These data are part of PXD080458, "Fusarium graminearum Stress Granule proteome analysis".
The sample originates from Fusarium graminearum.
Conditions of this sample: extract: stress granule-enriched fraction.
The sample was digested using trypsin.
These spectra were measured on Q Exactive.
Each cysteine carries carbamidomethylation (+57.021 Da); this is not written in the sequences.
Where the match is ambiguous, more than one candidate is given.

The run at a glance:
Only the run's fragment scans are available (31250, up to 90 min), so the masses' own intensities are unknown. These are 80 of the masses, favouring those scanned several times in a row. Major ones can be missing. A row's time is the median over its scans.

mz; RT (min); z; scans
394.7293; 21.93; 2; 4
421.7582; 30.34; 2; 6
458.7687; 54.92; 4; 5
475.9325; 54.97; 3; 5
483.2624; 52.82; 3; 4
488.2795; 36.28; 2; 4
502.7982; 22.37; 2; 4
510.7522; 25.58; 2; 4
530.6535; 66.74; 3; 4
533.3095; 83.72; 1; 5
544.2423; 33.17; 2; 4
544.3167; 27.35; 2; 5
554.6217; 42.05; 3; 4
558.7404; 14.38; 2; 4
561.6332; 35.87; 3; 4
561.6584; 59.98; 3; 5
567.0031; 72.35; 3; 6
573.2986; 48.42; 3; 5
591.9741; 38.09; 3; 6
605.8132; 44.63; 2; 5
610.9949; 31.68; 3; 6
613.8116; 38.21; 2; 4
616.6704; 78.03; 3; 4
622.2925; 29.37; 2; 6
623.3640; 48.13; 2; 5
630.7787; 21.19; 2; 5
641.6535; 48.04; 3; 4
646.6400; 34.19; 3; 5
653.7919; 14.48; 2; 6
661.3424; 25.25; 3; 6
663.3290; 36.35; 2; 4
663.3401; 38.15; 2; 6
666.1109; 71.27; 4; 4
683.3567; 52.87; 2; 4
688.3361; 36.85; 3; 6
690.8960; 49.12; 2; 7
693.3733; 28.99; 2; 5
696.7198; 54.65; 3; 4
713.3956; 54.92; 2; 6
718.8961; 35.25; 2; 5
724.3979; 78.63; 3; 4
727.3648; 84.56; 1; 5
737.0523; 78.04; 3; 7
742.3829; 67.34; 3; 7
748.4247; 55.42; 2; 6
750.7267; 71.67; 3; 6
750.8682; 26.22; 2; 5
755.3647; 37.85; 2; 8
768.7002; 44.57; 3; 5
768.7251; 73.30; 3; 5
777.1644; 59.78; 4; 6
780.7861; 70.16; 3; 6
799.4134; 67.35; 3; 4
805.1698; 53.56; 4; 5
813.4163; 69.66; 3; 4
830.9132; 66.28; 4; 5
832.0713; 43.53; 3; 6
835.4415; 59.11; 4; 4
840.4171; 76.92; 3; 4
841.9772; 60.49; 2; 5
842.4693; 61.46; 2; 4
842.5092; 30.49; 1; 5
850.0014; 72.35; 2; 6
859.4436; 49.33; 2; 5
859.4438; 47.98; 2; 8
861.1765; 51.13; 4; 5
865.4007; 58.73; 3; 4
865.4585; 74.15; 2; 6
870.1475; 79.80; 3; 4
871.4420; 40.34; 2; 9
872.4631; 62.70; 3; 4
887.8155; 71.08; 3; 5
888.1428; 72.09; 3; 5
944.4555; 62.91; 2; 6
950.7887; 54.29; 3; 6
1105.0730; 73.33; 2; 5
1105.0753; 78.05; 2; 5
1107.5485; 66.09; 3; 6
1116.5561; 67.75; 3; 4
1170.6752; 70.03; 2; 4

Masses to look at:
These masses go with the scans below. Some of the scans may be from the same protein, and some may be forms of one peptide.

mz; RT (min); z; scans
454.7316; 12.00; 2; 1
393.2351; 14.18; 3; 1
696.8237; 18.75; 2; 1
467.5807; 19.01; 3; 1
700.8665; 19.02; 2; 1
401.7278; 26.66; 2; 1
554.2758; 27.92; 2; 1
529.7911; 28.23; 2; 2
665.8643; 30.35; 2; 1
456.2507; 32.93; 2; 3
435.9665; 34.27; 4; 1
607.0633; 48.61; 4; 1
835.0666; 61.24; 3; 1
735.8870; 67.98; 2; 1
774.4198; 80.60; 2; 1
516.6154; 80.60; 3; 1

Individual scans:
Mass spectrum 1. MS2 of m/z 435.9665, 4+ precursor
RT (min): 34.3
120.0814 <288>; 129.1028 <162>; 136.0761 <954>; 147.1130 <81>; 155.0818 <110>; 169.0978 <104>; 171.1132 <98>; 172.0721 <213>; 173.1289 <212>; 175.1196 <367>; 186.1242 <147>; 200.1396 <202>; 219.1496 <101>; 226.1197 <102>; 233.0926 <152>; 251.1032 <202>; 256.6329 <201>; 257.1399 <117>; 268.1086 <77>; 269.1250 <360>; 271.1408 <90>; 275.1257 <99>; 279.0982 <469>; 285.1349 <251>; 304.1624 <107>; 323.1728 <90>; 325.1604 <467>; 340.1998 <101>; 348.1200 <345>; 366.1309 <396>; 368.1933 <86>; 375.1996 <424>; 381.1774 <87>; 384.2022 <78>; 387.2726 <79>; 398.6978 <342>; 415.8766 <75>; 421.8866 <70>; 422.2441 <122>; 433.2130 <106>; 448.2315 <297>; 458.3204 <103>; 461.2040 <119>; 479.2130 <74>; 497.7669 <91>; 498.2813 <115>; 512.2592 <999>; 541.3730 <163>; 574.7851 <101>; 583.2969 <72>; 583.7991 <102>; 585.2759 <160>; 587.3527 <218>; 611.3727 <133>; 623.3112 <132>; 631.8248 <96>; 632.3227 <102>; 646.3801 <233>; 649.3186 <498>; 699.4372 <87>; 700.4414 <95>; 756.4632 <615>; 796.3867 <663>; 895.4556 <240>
Proposed sequence: YDSLPGNVVFHHAER
Reliability: confident
Peak identities: 120.0814 imm F; 136.0761 imm Y; 155.0818 int. PG; 172.0721 int. GN; 175.1196 y1; 251.1032 a2; 256.6329 y4²⁺; 257.1399 int. FH-CO; 269.1250 int. PGN; 271.1408 int. GNV; 275.1257 int. HH; 279.0982 b2; 285.1349 int. FH; 304.1624 y2; 325.1604 y5²⁺; 348.1200 b3-H2O; 366.1309 b3; 368.1933 int. PGNV; 375.1996 y3; 384.2022 int. VFH; 398.6978 y6²⁺; 448.2315 y7²⁺; 461.2040 b4-H2O; 479.2130 b4; 497.7669 y8²⁺; 512.2592 y4; 574.7851 y10-NH3²⁺; 583.2969 y10²⁺; 583.7991 y10²⁺ isotope; 623.3112 y11-NH3²⁺; 631.8248 y11²⁺; 632.3227 y11²⁺ isotope; 649.3186 y5; 796.3867 y6; 895.4556 y7

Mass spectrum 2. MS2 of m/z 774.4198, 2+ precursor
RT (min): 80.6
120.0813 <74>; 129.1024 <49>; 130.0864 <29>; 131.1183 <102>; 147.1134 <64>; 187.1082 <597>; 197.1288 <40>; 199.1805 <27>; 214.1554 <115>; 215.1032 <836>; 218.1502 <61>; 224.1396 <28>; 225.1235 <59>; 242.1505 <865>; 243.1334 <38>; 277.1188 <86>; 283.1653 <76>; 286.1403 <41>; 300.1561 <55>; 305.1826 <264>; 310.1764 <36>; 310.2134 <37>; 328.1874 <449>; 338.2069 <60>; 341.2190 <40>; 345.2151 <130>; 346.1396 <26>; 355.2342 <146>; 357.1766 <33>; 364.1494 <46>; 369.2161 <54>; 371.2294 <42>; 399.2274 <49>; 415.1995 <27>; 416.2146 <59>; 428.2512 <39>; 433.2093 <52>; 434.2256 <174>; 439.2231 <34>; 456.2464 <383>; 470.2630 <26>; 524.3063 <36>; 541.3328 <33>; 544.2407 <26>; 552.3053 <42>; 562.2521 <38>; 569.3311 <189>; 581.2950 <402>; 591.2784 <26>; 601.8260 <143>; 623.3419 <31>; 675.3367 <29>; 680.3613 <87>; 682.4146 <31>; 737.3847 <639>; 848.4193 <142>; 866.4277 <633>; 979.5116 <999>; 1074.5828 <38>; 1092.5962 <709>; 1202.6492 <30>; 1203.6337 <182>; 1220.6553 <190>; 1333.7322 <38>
Proposed sequence: DVLQIIEGVFESAK
Reliability: confident
Peak identities: 120.0813 imm F; 129.1024 y1-H2O; 130.0864 y1-NH3; 147.1134 y1; 187.1082 a2; 214.1554 int. LQ-CO; 215.1032 b2; 218.1502 y2; 225.1235 int. IE-H2O; 242.1505 int. LQ; 243.1334 int. IE; 277.1188 int. FE; 286.1403 int. EGV; 300.1561 int. IEG; 305.1826 y3; 310.1764 b3-H2O; 328.1874 b3; 341.2190 int. VLQ; 346.1396 int. FES-H2O; 355.2342 int. LQI; 364.1494 int. FES; 399.2274 int. IEGV; 416.2146 y4-H2O; 428.2512 a4; 433.2093 int. EGVF; 434.2256 y4; 439.2231 b4-NH3; 456.2464 b4; 541.3328 a5; 552.3053 b5-NH3; 569.3311 b5; 581.2950 y5; 601.8260 y11-H2O²⁺; 680.3613 y6; 682.4146 b6; 737.3847 y7; 848.4193 y8-H2O; 866.4277 y8; 979.5116 y9; 1074.5828 y10-H2O; 1092.5962 y10; 1202.6492 y11-H2O; 1203.6337 y11-NH3; 1220.6553 y11; 1333.7322 y12

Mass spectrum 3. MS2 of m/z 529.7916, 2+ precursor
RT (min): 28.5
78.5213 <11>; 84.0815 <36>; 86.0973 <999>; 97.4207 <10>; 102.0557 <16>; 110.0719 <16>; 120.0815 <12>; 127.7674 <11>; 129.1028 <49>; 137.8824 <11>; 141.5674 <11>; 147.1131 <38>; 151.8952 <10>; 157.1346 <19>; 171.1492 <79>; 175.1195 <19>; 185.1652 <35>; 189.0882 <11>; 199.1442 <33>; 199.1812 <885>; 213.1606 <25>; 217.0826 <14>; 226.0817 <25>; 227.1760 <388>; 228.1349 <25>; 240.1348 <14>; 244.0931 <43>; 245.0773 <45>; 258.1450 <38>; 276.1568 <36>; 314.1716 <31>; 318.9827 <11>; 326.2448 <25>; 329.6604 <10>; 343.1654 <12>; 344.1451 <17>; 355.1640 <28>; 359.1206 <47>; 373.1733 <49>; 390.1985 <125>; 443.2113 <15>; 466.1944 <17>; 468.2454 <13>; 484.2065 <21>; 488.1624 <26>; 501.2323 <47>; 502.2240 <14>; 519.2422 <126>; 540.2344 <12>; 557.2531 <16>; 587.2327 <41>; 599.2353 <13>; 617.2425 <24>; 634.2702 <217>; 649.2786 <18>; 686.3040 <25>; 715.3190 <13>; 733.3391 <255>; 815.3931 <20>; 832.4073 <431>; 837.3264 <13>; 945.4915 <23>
Proposed sequence: LIVVDENEK
Reliability: confident
Peak identities: 84.0815 imm K-NH3; 86.0973 imm L/I; 102.0557 imm E; 129.1028 y1-H2O; 147.1131 y1; 171.1492 int. VV-CO; 185.1652 int. IV-CO; 199.1442 int. VV; 199.1812 a2; 213.1606 int. IV; 217.0826 int. DE-CO; 226.0817 int. EN-H2O; 227.1760 b2; 244.0931 int. EN; 245.0773 int. DE; 258.1450 y2-H2O; 276.1568 y2; 314.1716 int. VVD; 326.2448 b3; 344.1451 int. VDE; 359.1206 int. DEN; 373.1733 y3-NH3; 390.1985 y3; 443.2113 int. VVDE; 488.1624 int. DENE; 501.2323 y4-H2O; 519.2422 y4; 617.2425 y5-NH3; 634.2702 y5; 733.3391 y6; 832.4073 y7; 945.4915 y8

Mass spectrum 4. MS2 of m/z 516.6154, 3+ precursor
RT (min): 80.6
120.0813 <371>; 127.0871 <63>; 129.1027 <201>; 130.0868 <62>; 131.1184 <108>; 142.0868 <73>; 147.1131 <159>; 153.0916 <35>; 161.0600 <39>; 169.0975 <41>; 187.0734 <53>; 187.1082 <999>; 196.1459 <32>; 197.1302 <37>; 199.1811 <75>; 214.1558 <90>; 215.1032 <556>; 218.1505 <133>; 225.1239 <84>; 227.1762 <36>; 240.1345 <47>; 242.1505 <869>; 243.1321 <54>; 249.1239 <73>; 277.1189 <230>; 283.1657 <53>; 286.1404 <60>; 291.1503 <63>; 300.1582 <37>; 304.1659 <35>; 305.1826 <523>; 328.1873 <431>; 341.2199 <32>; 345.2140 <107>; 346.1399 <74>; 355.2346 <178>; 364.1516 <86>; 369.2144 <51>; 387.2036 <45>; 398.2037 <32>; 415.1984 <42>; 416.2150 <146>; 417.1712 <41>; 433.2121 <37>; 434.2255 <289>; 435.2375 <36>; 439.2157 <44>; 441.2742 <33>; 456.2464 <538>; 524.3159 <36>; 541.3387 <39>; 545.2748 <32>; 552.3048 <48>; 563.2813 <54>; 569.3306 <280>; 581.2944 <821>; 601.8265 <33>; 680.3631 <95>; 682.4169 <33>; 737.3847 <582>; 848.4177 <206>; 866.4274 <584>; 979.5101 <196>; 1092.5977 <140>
The same neutral mass as scan 2, in a different charge state and at about the same time. Shared peaks include scan 2's y3, y4, y5, y6, y7, y8, y9 and y10.
Proposed sequence: DVLQIIEGVFESAK
Reliability: confident
Peak identities: 120.0813 imm F; 129.1027 y1-H2O; 130.0868 y1-NH3; 147.1131 y1; 187.0734 int. EG; 187.1082 a2; 199.1811 int. II-CO; 214.1558 int. LQ-CO; 215.1032 b2; 218.1505 y2; 225.1239 int. IE-H2O; 227.1762 int. II; 242.1505 int. LQ; 243.1321 int. IE; 249.1239 int. FE-CO; 277.1189 int. FE; 286.1404 int. EGV; 291.1503 y5²⁺; 300.1582 int. IEG; 304.1659 int. GVF; 305.1826 y3; 328.1873 b3; 341.2199 int. VLQ; 346.1399 int. FES-H2O; 355.2346 int. LQI; 364.1516 int. FES; 416.2150 y4-H2O; 433.2121 int. EGVF; 434.2255 y4; 439.2157 b4-NH3; 456.2464 b4; 541.3387 a5; 552.3048 b5-NH3; 563.2813 y5-H2O; 569.3306 b5; 581.2944 y5; 601.8265 y11-H2O²⁺; 680.3631 y6; 682.4169 b6; 737.3847 y7; 848.4177 y8-H2O; 866.4274 y8; 979.5101 y9; 1092.5977 y10

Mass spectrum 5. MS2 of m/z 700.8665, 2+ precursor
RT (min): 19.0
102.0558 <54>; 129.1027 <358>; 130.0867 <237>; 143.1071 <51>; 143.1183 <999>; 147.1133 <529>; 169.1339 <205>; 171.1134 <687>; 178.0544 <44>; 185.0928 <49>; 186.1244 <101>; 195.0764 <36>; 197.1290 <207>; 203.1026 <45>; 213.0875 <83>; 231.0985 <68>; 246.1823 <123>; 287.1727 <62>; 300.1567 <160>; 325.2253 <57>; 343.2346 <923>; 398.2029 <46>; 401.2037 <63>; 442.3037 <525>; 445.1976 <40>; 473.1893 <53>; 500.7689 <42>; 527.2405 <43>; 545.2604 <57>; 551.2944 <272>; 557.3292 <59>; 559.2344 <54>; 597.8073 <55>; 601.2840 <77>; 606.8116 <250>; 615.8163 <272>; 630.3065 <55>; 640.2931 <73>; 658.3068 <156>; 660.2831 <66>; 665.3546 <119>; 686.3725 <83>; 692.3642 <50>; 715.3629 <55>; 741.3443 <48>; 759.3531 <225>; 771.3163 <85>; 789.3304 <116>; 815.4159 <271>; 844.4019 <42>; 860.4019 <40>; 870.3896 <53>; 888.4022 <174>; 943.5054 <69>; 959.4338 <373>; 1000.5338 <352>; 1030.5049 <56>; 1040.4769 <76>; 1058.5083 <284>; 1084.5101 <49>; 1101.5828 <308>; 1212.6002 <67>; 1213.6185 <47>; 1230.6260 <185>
Proposed sequence: AVETGKEEDVPVK
Reliability: confident
Peak identities: 102.0558 imm E; 129.1027 y1-H2O; 130.0867 y1-NH3; 143.1183 a2; 147.1133 y1; 169.1339 int. VP-CO; 171.1134 b2; 186.1244 int. GK; 197.1290 int. VP; 203.1026 int. ET-CO; 213.0875 int. ET-H2O; 231.0985 int. ET; 246.1823 y2; 287.1727 int. TGK; 300.1567 b3; 325.2253 y3-H2O; 343.2346 y3; 401.2037 b4; 442.3037 y4; 473.1893 int. EEDV; 500.7689 y9²⁺; 551.2944 y10²⁺; 557.3292 y5; 606.8116 y11-H2O²⁺; 615.8163 y11²⁺; 665.3546 y12²⁺; 686.3725 y6; 715.3629 b7; 815.4159 y7; 844.4019 b8; 943.5054 y8; 959.4338 b9; 1000.5338 y9; 1030.5049 a10; 1058.5083 b10; 1101.5828 y10; 1230.6260 y11

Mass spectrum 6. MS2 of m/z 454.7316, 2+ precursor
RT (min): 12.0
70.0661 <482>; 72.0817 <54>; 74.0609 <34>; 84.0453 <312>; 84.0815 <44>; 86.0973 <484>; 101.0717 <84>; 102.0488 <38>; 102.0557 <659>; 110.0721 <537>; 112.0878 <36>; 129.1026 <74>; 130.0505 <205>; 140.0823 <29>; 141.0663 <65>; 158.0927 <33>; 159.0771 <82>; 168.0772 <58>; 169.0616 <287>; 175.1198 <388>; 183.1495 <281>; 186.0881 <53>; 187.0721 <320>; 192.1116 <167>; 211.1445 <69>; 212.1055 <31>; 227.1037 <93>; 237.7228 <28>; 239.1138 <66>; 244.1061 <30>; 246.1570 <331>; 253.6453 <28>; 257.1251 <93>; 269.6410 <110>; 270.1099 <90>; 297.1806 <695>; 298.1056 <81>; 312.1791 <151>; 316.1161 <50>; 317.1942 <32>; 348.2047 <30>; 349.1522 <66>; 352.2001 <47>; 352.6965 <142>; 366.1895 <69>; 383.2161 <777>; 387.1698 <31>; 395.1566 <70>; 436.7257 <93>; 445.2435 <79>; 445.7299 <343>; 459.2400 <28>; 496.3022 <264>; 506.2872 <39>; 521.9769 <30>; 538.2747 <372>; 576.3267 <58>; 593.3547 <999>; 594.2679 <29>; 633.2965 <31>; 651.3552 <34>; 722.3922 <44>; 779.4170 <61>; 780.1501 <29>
Proposed sequence: EGEPIHAR
Reliability: confident
Peak identities: 70.0661 imm P; 84.0453 imm E-H2O; 86.0973 imm L/I; 102.0557 a1; 110.0721 imm H; 112.0878 imm R-NH3; 158.0927 y1-NH3; 159.0771 a2; 169.0616 b2-H2O; 175.1198 y1; 183.1495 int. PI-CO; 187.0721 b2; 211.1445 int. PI; 227.1037 int. EP; 246.1570 y2; 297.1806 y5²⁺; 298.1056 b3-H2O; 316.1161 b3; 348.2047 int. PIH; 352.6965 y6-H2O²⁺; 366.1895 y3-NH3; 383.2161 y3; 395.1566 b4-H2O; 445.7299 prec-H2O²⁺; 496.3022 y4; 576.3267 y5-NH3; 593.3547 y5; 722.3922 y6; 779.4170 y7

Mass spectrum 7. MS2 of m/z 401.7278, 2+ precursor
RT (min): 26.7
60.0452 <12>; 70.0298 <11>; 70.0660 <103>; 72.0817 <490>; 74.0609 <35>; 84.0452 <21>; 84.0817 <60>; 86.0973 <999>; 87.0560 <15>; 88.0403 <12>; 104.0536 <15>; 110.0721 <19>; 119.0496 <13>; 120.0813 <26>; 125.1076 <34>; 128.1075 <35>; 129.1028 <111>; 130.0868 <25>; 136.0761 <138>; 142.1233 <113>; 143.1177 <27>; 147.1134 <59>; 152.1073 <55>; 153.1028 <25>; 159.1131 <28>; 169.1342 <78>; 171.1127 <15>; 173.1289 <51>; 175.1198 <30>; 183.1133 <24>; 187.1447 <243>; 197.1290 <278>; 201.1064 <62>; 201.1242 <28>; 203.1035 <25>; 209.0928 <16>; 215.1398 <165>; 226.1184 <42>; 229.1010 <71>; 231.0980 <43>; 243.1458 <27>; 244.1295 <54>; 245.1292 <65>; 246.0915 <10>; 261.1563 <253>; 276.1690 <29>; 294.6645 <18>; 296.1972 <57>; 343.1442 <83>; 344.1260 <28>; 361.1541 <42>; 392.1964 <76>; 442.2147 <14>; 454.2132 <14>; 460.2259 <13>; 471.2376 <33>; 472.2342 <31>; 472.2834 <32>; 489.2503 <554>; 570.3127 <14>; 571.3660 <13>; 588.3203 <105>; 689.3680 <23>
Proposed sequence: LTVPMNK
Reliability: confident
Peak identities: 70.0660 imm P; 72.0817 imm V; 74.0609 imm T; 84.0817 imm K-NH3; 86.0973 imm L/I; 87.0560 imm N; 104.0536 imm M; 129.1028 y1-H2O; 130.0868 y1-NH3; 147.1134 y1; 173.1289 int. TV-CO; 183.1133 int. TV-H2O; 187.1447 a2; 197.1290 b2-H2O; 201.1064 int. PM-CO; 201.1242 int. TV; 215.1398 b2; 229.1010 int. PM; 243.1458 y2-H2O; 244.1295 y2-NH3; 245.1292 y4²⁺; 246.0915 int. MN; 261.1563 y2; 294.6645 y5²⁺; 296.1972 b3-H2O; 343.1442 int. PMN; 392.1964 y3; 442.2147 int. VPMN; 471.2376 y4-H2O; 489.2503 y4; 588.3203 y5; 689.3680 y6

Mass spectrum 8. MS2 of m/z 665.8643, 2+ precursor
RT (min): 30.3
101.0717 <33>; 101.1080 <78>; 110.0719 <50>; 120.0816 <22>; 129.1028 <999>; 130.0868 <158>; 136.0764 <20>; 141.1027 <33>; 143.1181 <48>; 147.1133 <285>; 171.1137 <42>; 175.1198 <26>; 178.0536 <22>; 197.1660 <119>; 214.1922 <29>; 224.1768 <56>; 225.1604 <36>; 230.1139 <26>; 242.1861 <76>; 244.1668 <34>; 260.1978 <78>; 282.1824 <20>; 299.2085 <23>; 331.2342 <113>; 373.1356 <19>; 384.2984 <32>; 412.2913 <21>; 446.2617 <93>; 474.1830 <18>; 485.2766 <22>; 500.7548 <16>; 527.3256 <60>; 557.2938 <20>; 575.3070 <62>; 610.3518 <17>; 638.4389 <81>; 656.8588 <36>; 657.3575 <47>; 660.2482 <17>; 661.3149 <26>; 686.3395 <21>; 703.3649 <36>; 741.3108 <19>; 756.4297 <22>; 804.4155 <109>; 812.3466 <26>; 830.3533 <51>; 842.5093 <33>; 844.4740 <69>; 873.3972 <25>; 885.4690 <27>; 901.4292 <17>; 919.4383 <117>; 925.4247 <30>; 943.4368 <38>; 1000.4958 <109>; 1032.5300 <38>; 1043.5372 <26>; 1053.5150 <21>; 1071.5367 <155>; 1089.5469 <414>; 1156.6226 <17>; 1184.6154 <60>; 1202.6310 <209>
Proposed sequence: KLGLDTQEDALK
Reliability: confident
Peak identities: 101.0717 imm Q; 101.1080 a1; 129.1028 y1-H2O; 130.0868 y1-NH3; 143.1181 int. LG-CO; 147.1133 y1; 171.1137 int. LG; 214.1922 a2; 224.1768 b2-H2O; 225.1604 b2-NH3; 230.1139 int. TQ; 242.1861 b2; 260.1978 y2; 282.1824 b3-NH3; 299.2085 b3; 331.2342 y3; 373.1356 int. QED; 384.2984 a4; 412.2913 b4; 446.2617 y4; 474.1830 int. DTQE; 500.7548 b9²⁺; 527.3256 b5; 557.2938 y5-H2O; 575.3070 y5; 610.3518 b6-H2O; 656.8588 prec-H2O²⁺; 657.3575 prec-NH3²⁺; 686.3395 y6-NH3; 703.3649 y6; 756.4297 b7; 804.4155 y7; 885.4690 b8; 901.4292 y8-H2O; 919.4383 y8; 1000.4958 b9; 1032.5300 y9; 1043.5372 a10; 1053.5150 b10-H2O; 1071.5367 b10; 1089.5469 y10; 1156.6226 a11; 1184.6154 b11; 1202.6310 y11

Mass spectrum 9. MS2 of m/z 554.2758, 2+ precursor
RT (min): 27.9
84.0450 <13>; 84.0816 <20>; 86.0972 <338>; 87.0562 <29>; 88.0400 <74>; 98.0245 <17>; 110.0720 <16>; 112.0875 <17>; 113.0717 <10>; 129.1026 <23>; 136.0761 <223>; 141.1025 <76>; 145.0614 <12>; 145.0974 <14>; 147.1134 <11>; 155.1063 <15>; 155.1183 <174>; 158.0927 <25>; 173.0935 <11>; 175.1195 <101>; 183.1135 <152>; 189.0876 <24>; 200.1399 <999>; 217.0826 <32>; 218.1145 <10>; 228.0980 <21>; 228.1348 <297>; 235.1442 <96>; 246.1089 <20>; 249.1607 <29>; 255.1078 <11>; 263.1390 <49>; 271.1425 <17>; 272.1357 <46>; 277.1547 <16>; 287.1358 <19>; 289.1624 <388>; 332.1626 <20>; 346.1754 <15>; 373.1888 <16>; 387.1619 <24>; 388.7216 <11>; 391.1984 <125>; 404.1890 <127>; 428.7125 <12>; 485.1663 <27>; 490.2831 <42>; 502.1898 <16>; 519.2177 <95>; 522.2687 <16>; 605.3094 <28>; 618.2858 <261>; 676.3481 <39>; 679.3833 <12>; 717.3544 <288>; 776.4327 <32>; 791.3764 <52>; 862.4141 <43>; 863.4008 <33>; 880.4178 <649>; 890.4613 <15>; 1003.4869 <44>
Proposed sequence: NIYVVDDNR
Reliability: confident
Peak identities: 86.0972 imm L/I; 87.0562 a1; 88.0400 imm D; 112.0875 imm R-NH3; 136.0761 imm Y; 158.0927 y1-NH3; 175.1195 y1; 200.1399 a2; 228.1348 b2; 235.1442 int. YV-CO; 249.1607 int. IY-CO; 263.1390 int. YV; 272.1357 y2-NH3; 277.1547 int. IY; 289.1624 y2; 373.1888 b3-H2O; 387.1619 y3-NH3; 391.1984 b3; 404.1890 y3; 502.1898 y4-NH3; 519.2177 y4; 618.2858 y5; 717.3544 y6; 862.4141 y7-H2O; 880.4178 y7

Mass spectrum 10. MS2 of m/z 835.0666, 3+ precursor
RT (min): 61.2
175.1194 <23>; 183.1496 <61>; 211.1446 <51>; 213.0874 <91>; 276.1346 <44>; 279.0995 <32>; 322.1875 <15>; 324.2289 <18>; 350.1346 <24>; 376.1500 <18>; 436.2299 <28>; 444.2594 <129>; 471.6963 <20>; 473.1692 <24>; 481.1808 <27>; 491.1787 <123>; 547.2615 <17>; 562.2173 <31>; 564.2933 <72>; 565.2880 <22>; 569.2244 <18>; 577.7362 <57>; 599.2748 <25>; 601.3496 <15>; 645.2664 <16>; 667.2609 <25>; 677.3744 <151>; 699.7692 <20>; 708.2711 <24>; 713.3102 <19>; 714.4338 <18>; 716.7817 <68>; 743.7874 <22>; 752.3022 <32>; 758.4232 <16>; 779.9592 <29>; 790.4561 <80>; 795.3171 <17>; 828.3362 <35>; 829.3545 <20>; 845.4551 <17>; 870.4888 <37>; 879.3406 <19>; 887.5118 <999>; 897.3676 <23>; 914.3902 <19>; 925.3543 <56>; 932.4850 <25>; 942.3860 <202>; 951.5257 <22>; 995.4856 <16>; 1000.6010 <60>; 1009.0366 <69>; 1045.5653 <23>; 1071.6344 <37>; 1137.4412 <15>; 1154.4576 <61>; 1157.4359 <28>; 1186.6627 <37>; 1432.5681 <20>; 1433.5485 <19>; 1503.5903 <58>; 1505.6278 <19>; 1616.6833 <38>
Proposed sequence: FQWHNDNPDYDALPLLQNFR
Reliability: confident
Peak identities: 175.1194 y1; 183.1496 int. LP-CO; 211.1446 int. LP; 213.0874 int. PD; 276.1346 b2; 279.0995 int. DY; 322.1875 y2; 324.2289 int. LPL; 350.1346 int. YDA; 376.1500 int. PDY; 436.2299 y3; 444.2594 y7²⁺; 471.6963 b7²⁺; 481.1808 int. HNDN; 491.1787 int. PDYD; 547.2615 y4-NH3; 562.2173 int. PDYDA; 564.2933 y4; 569.2244 b9-NH3²⁺; 577.7362 b9²⁺; 599.2748 b4; 677.3744 y5; 708.2711 b11-NH3²⁺; 713.3102 b5; 716.7817 b11²⁺; 743.7874 b12-NH3²⁺; 752.3022 b12²⁺; 790.4561 y6; 828.3362 b6; 870.4888 y7-NH3; 887.5118 y7; 914.3902 a7; 925.3543 b7-NH3; 942.3860 b7; 1000.6010 y8; 1071.6344 y9; 1137.4412 b9-NH3; 1154.4576 b9; 1186.6627 y10; 1432.5681 b11; 1503.5903 b12; 1616.6833 b13

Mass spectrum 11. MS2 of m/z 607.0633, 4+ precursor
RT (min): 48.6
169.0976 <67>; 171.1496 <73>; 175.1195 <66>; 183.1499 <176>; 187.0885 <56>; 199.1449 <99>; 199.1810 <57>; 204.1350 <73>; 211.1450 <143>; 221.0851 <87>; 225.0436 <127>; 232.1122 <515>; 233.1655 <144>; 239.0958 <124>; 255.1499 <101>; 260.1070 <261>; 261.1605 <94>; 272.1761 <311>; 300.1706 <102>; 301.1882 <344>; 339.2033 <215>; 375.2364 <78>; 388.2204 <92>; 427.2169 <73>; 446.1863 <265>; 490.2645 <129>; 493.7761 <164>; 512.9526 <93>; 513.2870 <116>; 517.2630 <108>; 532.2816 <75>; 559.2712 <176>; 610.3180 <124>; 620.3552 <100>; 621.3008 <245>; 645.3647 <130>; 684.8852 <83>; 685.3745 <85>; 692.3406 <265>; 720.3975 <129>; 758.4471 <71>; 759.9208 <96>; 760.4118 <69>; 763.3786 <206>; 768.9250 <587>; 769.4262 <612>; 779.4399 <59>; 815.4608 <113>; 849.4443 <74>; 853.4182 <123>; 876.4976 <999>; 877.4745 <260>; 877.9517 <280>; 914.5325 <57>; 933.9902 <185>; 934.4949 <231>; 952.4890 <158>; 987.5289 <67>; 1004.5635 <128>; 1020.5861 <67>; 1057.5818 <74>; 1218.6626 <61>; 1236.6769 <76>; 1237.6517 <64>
Proposed sequence: CVWILGCPAEIRPIKDESPGK
Reliability: confident
Peak identities: 204.1350 y2; 232.1122 a2; 260.1070 b2; 301.1882 y3; 388.2204 y4; 446.1863 b3; 512.9526 y14³⁺; 513.2870 y14³⁺ isotope; 517.2630 y5; 559.2712 b4; 620.3552 y11²⁺; 684.8852 y12²⁺; 720.3975 y13²⁺; 759.9208 y14-H2O²⁺; 760.4118 y14-NH3²⁺; 768.9250 y14²⁺; 769.4262 y14²⁺ isotope; 933.9902 y17²⁺; 934.4949 y17²⁺ isotope

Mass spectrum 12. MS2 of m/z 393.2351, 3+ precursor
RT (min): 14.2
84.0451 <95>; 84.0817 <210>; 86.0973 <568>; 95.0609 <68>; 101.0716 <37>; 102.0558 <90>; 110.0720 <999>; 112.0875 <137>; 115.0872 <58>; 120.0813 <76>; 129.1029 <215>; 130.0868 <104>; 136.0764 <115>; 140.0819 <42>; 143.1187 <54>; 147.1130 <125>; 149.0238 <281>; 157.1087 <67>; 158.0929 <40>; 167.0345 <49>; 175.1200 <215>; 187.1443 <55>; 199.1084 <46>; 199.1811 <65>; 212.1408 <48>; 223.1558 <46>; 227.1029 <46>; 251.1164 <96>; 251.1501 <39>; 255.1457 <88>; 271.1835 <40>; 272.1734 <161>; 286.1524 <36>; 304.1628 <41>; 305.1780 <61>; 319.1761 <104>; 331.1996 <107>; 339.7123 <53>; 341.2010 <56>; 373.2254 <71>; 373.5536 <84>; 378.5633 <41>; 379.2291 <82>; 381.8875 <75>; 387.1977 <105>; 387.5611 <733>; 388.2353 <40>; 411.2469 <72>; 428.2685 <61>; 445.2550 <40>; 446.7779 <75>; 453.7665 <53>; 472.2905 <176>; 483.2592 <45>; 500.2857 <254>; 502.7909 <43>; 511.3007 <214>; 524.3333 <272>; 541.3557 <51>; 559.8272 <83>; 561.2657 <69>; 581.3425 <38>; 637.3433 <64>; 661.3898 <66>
Proposed sequence: RETIHLRPR
Reliability: confident
Peak identities: 84.0451 imm E-H2O; 86.0973 imm L/I; 102.0558 imm E; 110.0720 imm H; 112.0875 imm R-NH3; 157.1087 y1-H2O; 158.0929 y1-NH3; 175.1200 y1; 223.1558 int. IH-CO; 251.1501 int. IH; 255.1457 y2-NH3; 271.1835 y4²⁺; 272.1734 y2; 286.1524 b2; 319.1761 b5²⁺; 331.1996 y5-NH3²⁺; 339.7123 y5²⁺; 341.2010 y8³⁺; 387.1977 b3; 387.5611 prec-NH3³⁺; 411.2469 y3-NH3; 428.2685 y3; 445.2550 b7-NH3²⁺; 446.7779 y7²⁺; 453.7665 b7²⁺; 472.2905 a4; 483.2592 b4-NH3; 500.2857 b4; 502.7909 y8-NH3²⁺; 511.3007 y8²⁺; 524.3333 y4-NH3; 541.3557 y4; 637.3433 b5; 661.3898 y5-NH3

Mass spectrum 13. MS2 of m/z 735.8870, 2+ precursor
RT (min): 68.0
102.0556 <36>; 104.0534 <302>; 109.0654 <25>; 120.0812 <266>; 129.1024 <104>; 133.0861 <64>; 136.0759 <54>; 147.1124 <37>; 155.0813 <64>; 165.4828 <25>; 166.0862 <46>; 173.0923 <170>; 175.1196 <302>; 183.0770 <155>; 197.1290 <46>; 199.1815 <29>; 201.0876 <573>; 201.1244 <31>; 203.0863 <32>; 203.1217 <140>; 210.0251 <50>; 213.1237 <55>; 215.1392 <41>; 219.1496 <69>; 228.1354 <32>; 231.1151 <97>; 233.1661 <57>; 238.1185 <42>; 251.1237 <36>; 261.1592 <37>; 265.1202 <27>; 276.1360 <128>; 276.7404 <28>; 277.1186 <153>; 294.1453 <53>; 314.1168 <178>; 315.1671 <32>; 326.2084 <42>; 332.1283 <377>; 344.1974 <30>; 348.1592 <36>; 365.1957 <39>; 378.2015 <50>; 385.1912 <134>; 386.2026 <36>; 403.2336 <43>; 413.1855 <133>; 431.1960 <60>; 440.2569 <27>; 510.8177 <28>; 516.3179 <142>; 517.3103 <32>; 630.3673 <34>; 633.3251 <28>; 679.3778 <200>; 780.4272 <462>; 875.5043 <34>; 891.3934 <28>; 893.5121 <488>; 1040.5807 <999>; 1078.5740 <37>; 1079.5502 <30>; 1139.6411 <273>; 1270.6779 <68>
Proposed sequence: EAMVFLTYIIDR
Reliability: confident
Peak identities: 102.0556 a1; 104.0534 imm M; 120.0812 imm F; 136.0759 imm Y; 173.0923 a2; 175.1196 y1; 183.0770 b2-H2O; 197.1290 int. LT-H2O; 201.0876 b2; 203.0863 int. AM; 203.1217 int. MV-CO; 215.1392 int. LT; 231.1151 int. MV; 233.1661 int. FL-CO; 261.1592 int. FL; 265.1202 int. TY; 314.1168 b3-H2O; 332.1283 b3; 378.2015 int. LTY; 386.2026 y3-NH3; 403.2336 y3; 413.1855 b4-H2O; 431.1960 b4; 516.3179 y4; 679.3778 y5; 780.4272 y6; 875.5043 y7-H2O; 893.5121 y7; 1040.5807 y8; 1139.6411 y9; 1270.6779 y10

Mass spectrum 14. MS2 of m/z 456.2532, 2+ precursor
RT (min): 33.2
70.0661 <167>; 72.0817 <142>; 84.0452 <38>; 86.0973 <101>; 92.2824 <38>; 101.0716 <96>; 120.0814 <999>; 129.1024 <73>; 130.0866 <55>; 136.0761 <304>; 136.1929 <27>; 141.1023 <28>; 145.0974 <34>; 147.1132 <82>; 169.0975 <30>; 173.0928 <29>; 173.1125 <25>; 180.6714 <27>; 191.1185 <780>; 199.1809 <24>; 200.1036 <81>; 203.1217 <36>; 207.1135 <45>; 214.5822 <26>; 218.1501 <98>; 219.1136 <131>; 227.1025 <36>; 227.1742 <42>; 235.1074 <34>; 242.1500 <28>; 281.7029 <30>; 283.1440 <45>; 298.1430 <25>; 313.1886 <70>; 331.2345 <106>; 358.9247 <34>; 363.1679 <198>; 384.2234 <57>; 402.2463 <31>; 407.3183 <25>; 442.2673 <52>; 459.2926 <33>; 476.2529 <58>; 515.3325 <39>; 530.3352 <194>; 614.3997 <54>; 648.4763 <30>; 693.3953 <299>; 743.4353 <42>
Proposed sequence: AFYAQLAK
Reliability: confident
Peak identities: 84.0452 imm Q-NH3; 86.0973 imm L/I; 101.0716 imm Q; 120.0814 imm F; 129.1024 y1-H2O; 130.0866 y1-NH3; 136.0761 imm Y; 147.1132 y1; 191.1185 a2; 200.1036 int. AQ; 207.1135 int. YA-CO; 218.1501 y2; 219.1136 b2; 235.1074 int. YA; 242.1500 int. QL; 313.1886 int. AQL; 331.2345 y3; 363.1679 int. YAQ; 384.2234 int. AQLA; 442.2673 y4-NH3; 459.2926 y4; 476.2529 int. YAQL; 530.3352 y5; 693.3953 y6

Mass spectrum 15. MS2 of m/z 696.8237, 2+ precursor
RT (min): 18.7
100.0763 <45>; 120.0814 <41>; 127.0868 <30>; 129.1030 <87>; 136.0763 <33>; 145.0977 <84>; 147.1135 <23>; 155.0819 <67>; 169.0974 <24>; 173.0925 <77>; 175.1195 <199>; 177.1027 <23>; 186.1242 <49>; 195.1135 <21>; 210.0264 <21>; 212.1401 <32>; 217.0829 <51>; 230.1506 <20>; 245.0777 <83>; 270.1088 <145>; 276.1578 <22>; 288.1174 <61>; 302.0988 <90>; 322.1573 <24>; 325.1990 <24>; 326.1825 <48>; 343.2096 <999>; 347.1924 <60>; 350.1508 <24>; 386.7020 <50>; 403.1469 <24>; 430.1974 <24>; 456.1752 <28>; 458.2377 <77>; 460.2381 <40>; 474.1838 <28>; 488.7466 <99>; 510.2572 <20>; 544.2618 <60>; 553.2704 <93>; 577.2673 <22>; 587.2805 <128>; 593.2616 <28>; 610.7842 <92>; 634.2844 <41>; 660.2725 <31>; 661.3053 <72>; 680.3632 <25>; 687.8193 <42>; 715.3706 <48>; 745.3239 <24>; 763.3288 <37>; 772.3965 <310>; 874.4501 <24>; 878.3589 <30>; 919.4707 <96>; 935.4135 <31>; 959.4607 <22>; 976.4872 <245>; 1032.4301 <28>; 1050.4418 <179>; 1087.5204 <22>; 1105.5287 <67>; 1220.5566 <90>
Proposed sequence: ATDEGFGKEDPAR
Reliability: confident
Peak identities: 120.0814 imm F; 145.0977 a2; 155.0819 b2-H2O; 169.0974 int. PA; 173.0925 b2; 175.1195 y1; 186.1242 int. GK; 217.0829 int. TD; 245.0777 int. DE; 270.1088 b3-H2O; 288.1174 b3; 302.0988 int. DEG; 325.1990 y3-H2O; 326.1825 y3-NH3; 343.2096 y3; 386.7020 y7²⁺; 403.1469 int. TDEG; 430.1974 int. GKED; 456.1752 b5-H2O; 458.2377 y4; 460.2381 y8²⁺; 474.1838 b5; 488.7466 y9²⁺; 544.2618 y10-H2O²⁺; 553.2704 y10²⁺; 587.2805 y5; 610.7842 y11²⁺; 661.3053 y12²⁺; 687.8193 prec-H2O²⁺; 715.3706 y6; 772.3965 y7; 919.4707 y8; 935.4135 b9; 959.4607 y9-NH3; 976.4872 y9; 1032.4301 b10-H2O; 1050.4418 b10; 1087.5204 y10-H2O; 1105.5287 y10; 1220.5566 y11

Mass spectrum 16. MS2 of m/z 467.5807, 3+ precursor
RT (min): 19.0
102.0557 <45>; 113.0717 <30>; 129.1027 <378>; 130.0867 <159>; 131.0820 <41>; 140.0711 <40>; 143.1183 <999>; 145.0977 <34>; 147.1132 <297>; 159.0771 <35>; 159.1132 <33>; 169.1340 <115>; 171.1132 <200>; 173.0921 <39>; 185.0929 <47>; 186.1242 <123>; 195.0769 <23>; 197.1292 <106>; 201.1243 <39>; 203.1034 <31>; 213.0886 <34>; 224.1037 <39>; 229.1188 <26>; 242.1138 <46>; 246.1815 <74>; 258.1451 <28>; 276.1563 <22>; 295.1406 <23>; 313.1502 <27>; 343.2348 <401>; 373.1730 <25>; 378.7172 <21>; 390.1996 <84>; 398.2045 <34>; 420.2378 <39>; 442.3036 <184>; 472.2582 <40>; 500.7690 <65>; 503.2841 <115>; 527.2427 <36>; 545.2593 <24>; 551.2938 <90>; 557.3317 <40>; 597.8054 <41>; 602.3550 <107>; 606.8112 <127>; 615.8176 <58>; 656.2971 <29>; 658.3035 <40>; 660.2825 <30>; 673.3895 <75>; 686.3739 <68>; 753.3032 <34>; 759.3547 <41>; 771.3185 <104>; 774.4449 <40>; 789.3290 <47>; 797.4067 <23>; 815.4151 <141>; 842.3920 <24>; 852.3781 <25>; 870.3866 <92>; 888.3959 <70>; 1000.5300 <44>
Same neutral mass as scan 5, in a different charge state and at about the same time. The peaks in common include scan 5's y4, y5, y6, y7, y9, y9²⁺, y10²⁺ and y11²⁺.
Proposed sequence: AVETGKEEDVPVK
Reliability: confident
Peak identities: 102.0557 imm E; 129.1027 y1-H2O; 130.0867 y1-NH3; 131.0820 int. TG-CO; 143.1183 a2; 147.1132 y1; 159.0771 int. TG; 169.1340 int. VP-CO; 171.1132 b2; 186.1242 int. GK; 197.1292 int. VP; 201.1243 int. VE-CO; 229.1188 int. VE; 246.1815 y2; 258.1451 int. KE; 343.2348 y3; 442.3036 y4; 472.2582 y8²⁺; 500.7690 y9²⁺; 551.2938 y10²⁺; 557.3317 y5; 606.8112 y11-H2O²⁺; 615.8176 y11²⁺; 686.3739 y6; 797.4067 y7-H2O; 815.4151 y7; 1000.5300 y9

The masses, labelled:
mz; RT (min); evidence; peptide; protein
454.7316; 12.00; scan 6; EGEPIHAR; Uncharacterized protein (A0A2H3G3C3)
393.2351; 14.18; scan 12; RETIHLRPR; Uncharacterized protein (A0A2H3G3C3)
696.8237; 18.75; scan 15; ATDEGFGKEDPAR; Oxidoreductase (A0A4U9EPK0)
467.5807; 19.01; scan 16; AVETGKEEDVPVK; Oxidoreductase (A0A4U9EPK0)
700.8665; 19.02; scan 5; AVETGKEEDVPVK; Oxidoreductase (A0A4U9EPK0)
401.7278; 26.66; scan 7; LTVPMNK; Uncharacterized protein (A0A2H3G3C3)
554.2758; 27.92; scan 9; NIYVVDDNR; Uncharacterized protein (A0A2H3G3C3)
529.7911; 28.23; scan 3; LIVVDENEK; Oxidoreductase (A0A4U9EPK0)
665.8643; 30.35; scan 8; KLGLDTQEDALK; Oxidoreductase (A0A4U9EPK0)
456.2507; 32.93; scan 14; AFYAQLAK; Oxidoreductase (A0A4U9EPK0)
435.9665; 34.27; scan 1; YDSLPGNVVFHHAER; Uncharacterized protein (A0A2H3G3C3)
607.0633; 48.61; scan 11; CVWILGCPAEIRPIKDESPGK; Uncharacterized protein (A0A2H3G3C3)
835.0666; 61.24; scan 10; FQWHNDNPDYDALPLLQNFR; Uncharacterized protein (A0A2H3G3C3)
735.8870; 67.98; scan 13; EAMVFLTYIIDR; Uncharacterized protein (A0A2H3G3C3)
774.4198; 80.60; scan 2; DVLQIIEGVFESAK; Oxidoreductase (A0A4U9EPK0)
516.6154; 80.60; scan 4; DVLQIIEGVFESAK; Oxidoreductase (A0A4U9EPK0)

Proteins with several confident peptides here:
- Scans 1, 6, 7, 9, 10, 11, 12 and 13: 8 peptides of Uncharacterized protein (FUG_LOCUS323951, A0A2H3G3C3, Gibberella zeae). These scans cover residues 82-90, 93-99, 102-148, 162-190 and 222-230 of its 324 residues.
- Scans 2, 3, 4, 5, 8, 14, 15 and 16: 6 peptides of Oxidoreductase (FUG_LOCUS511796, A0A4U9EPK0, Gibberella zeae). These scans cover residues 260-271, 276-288, 291-299, 315-335 and 341-354 of its 362 residues.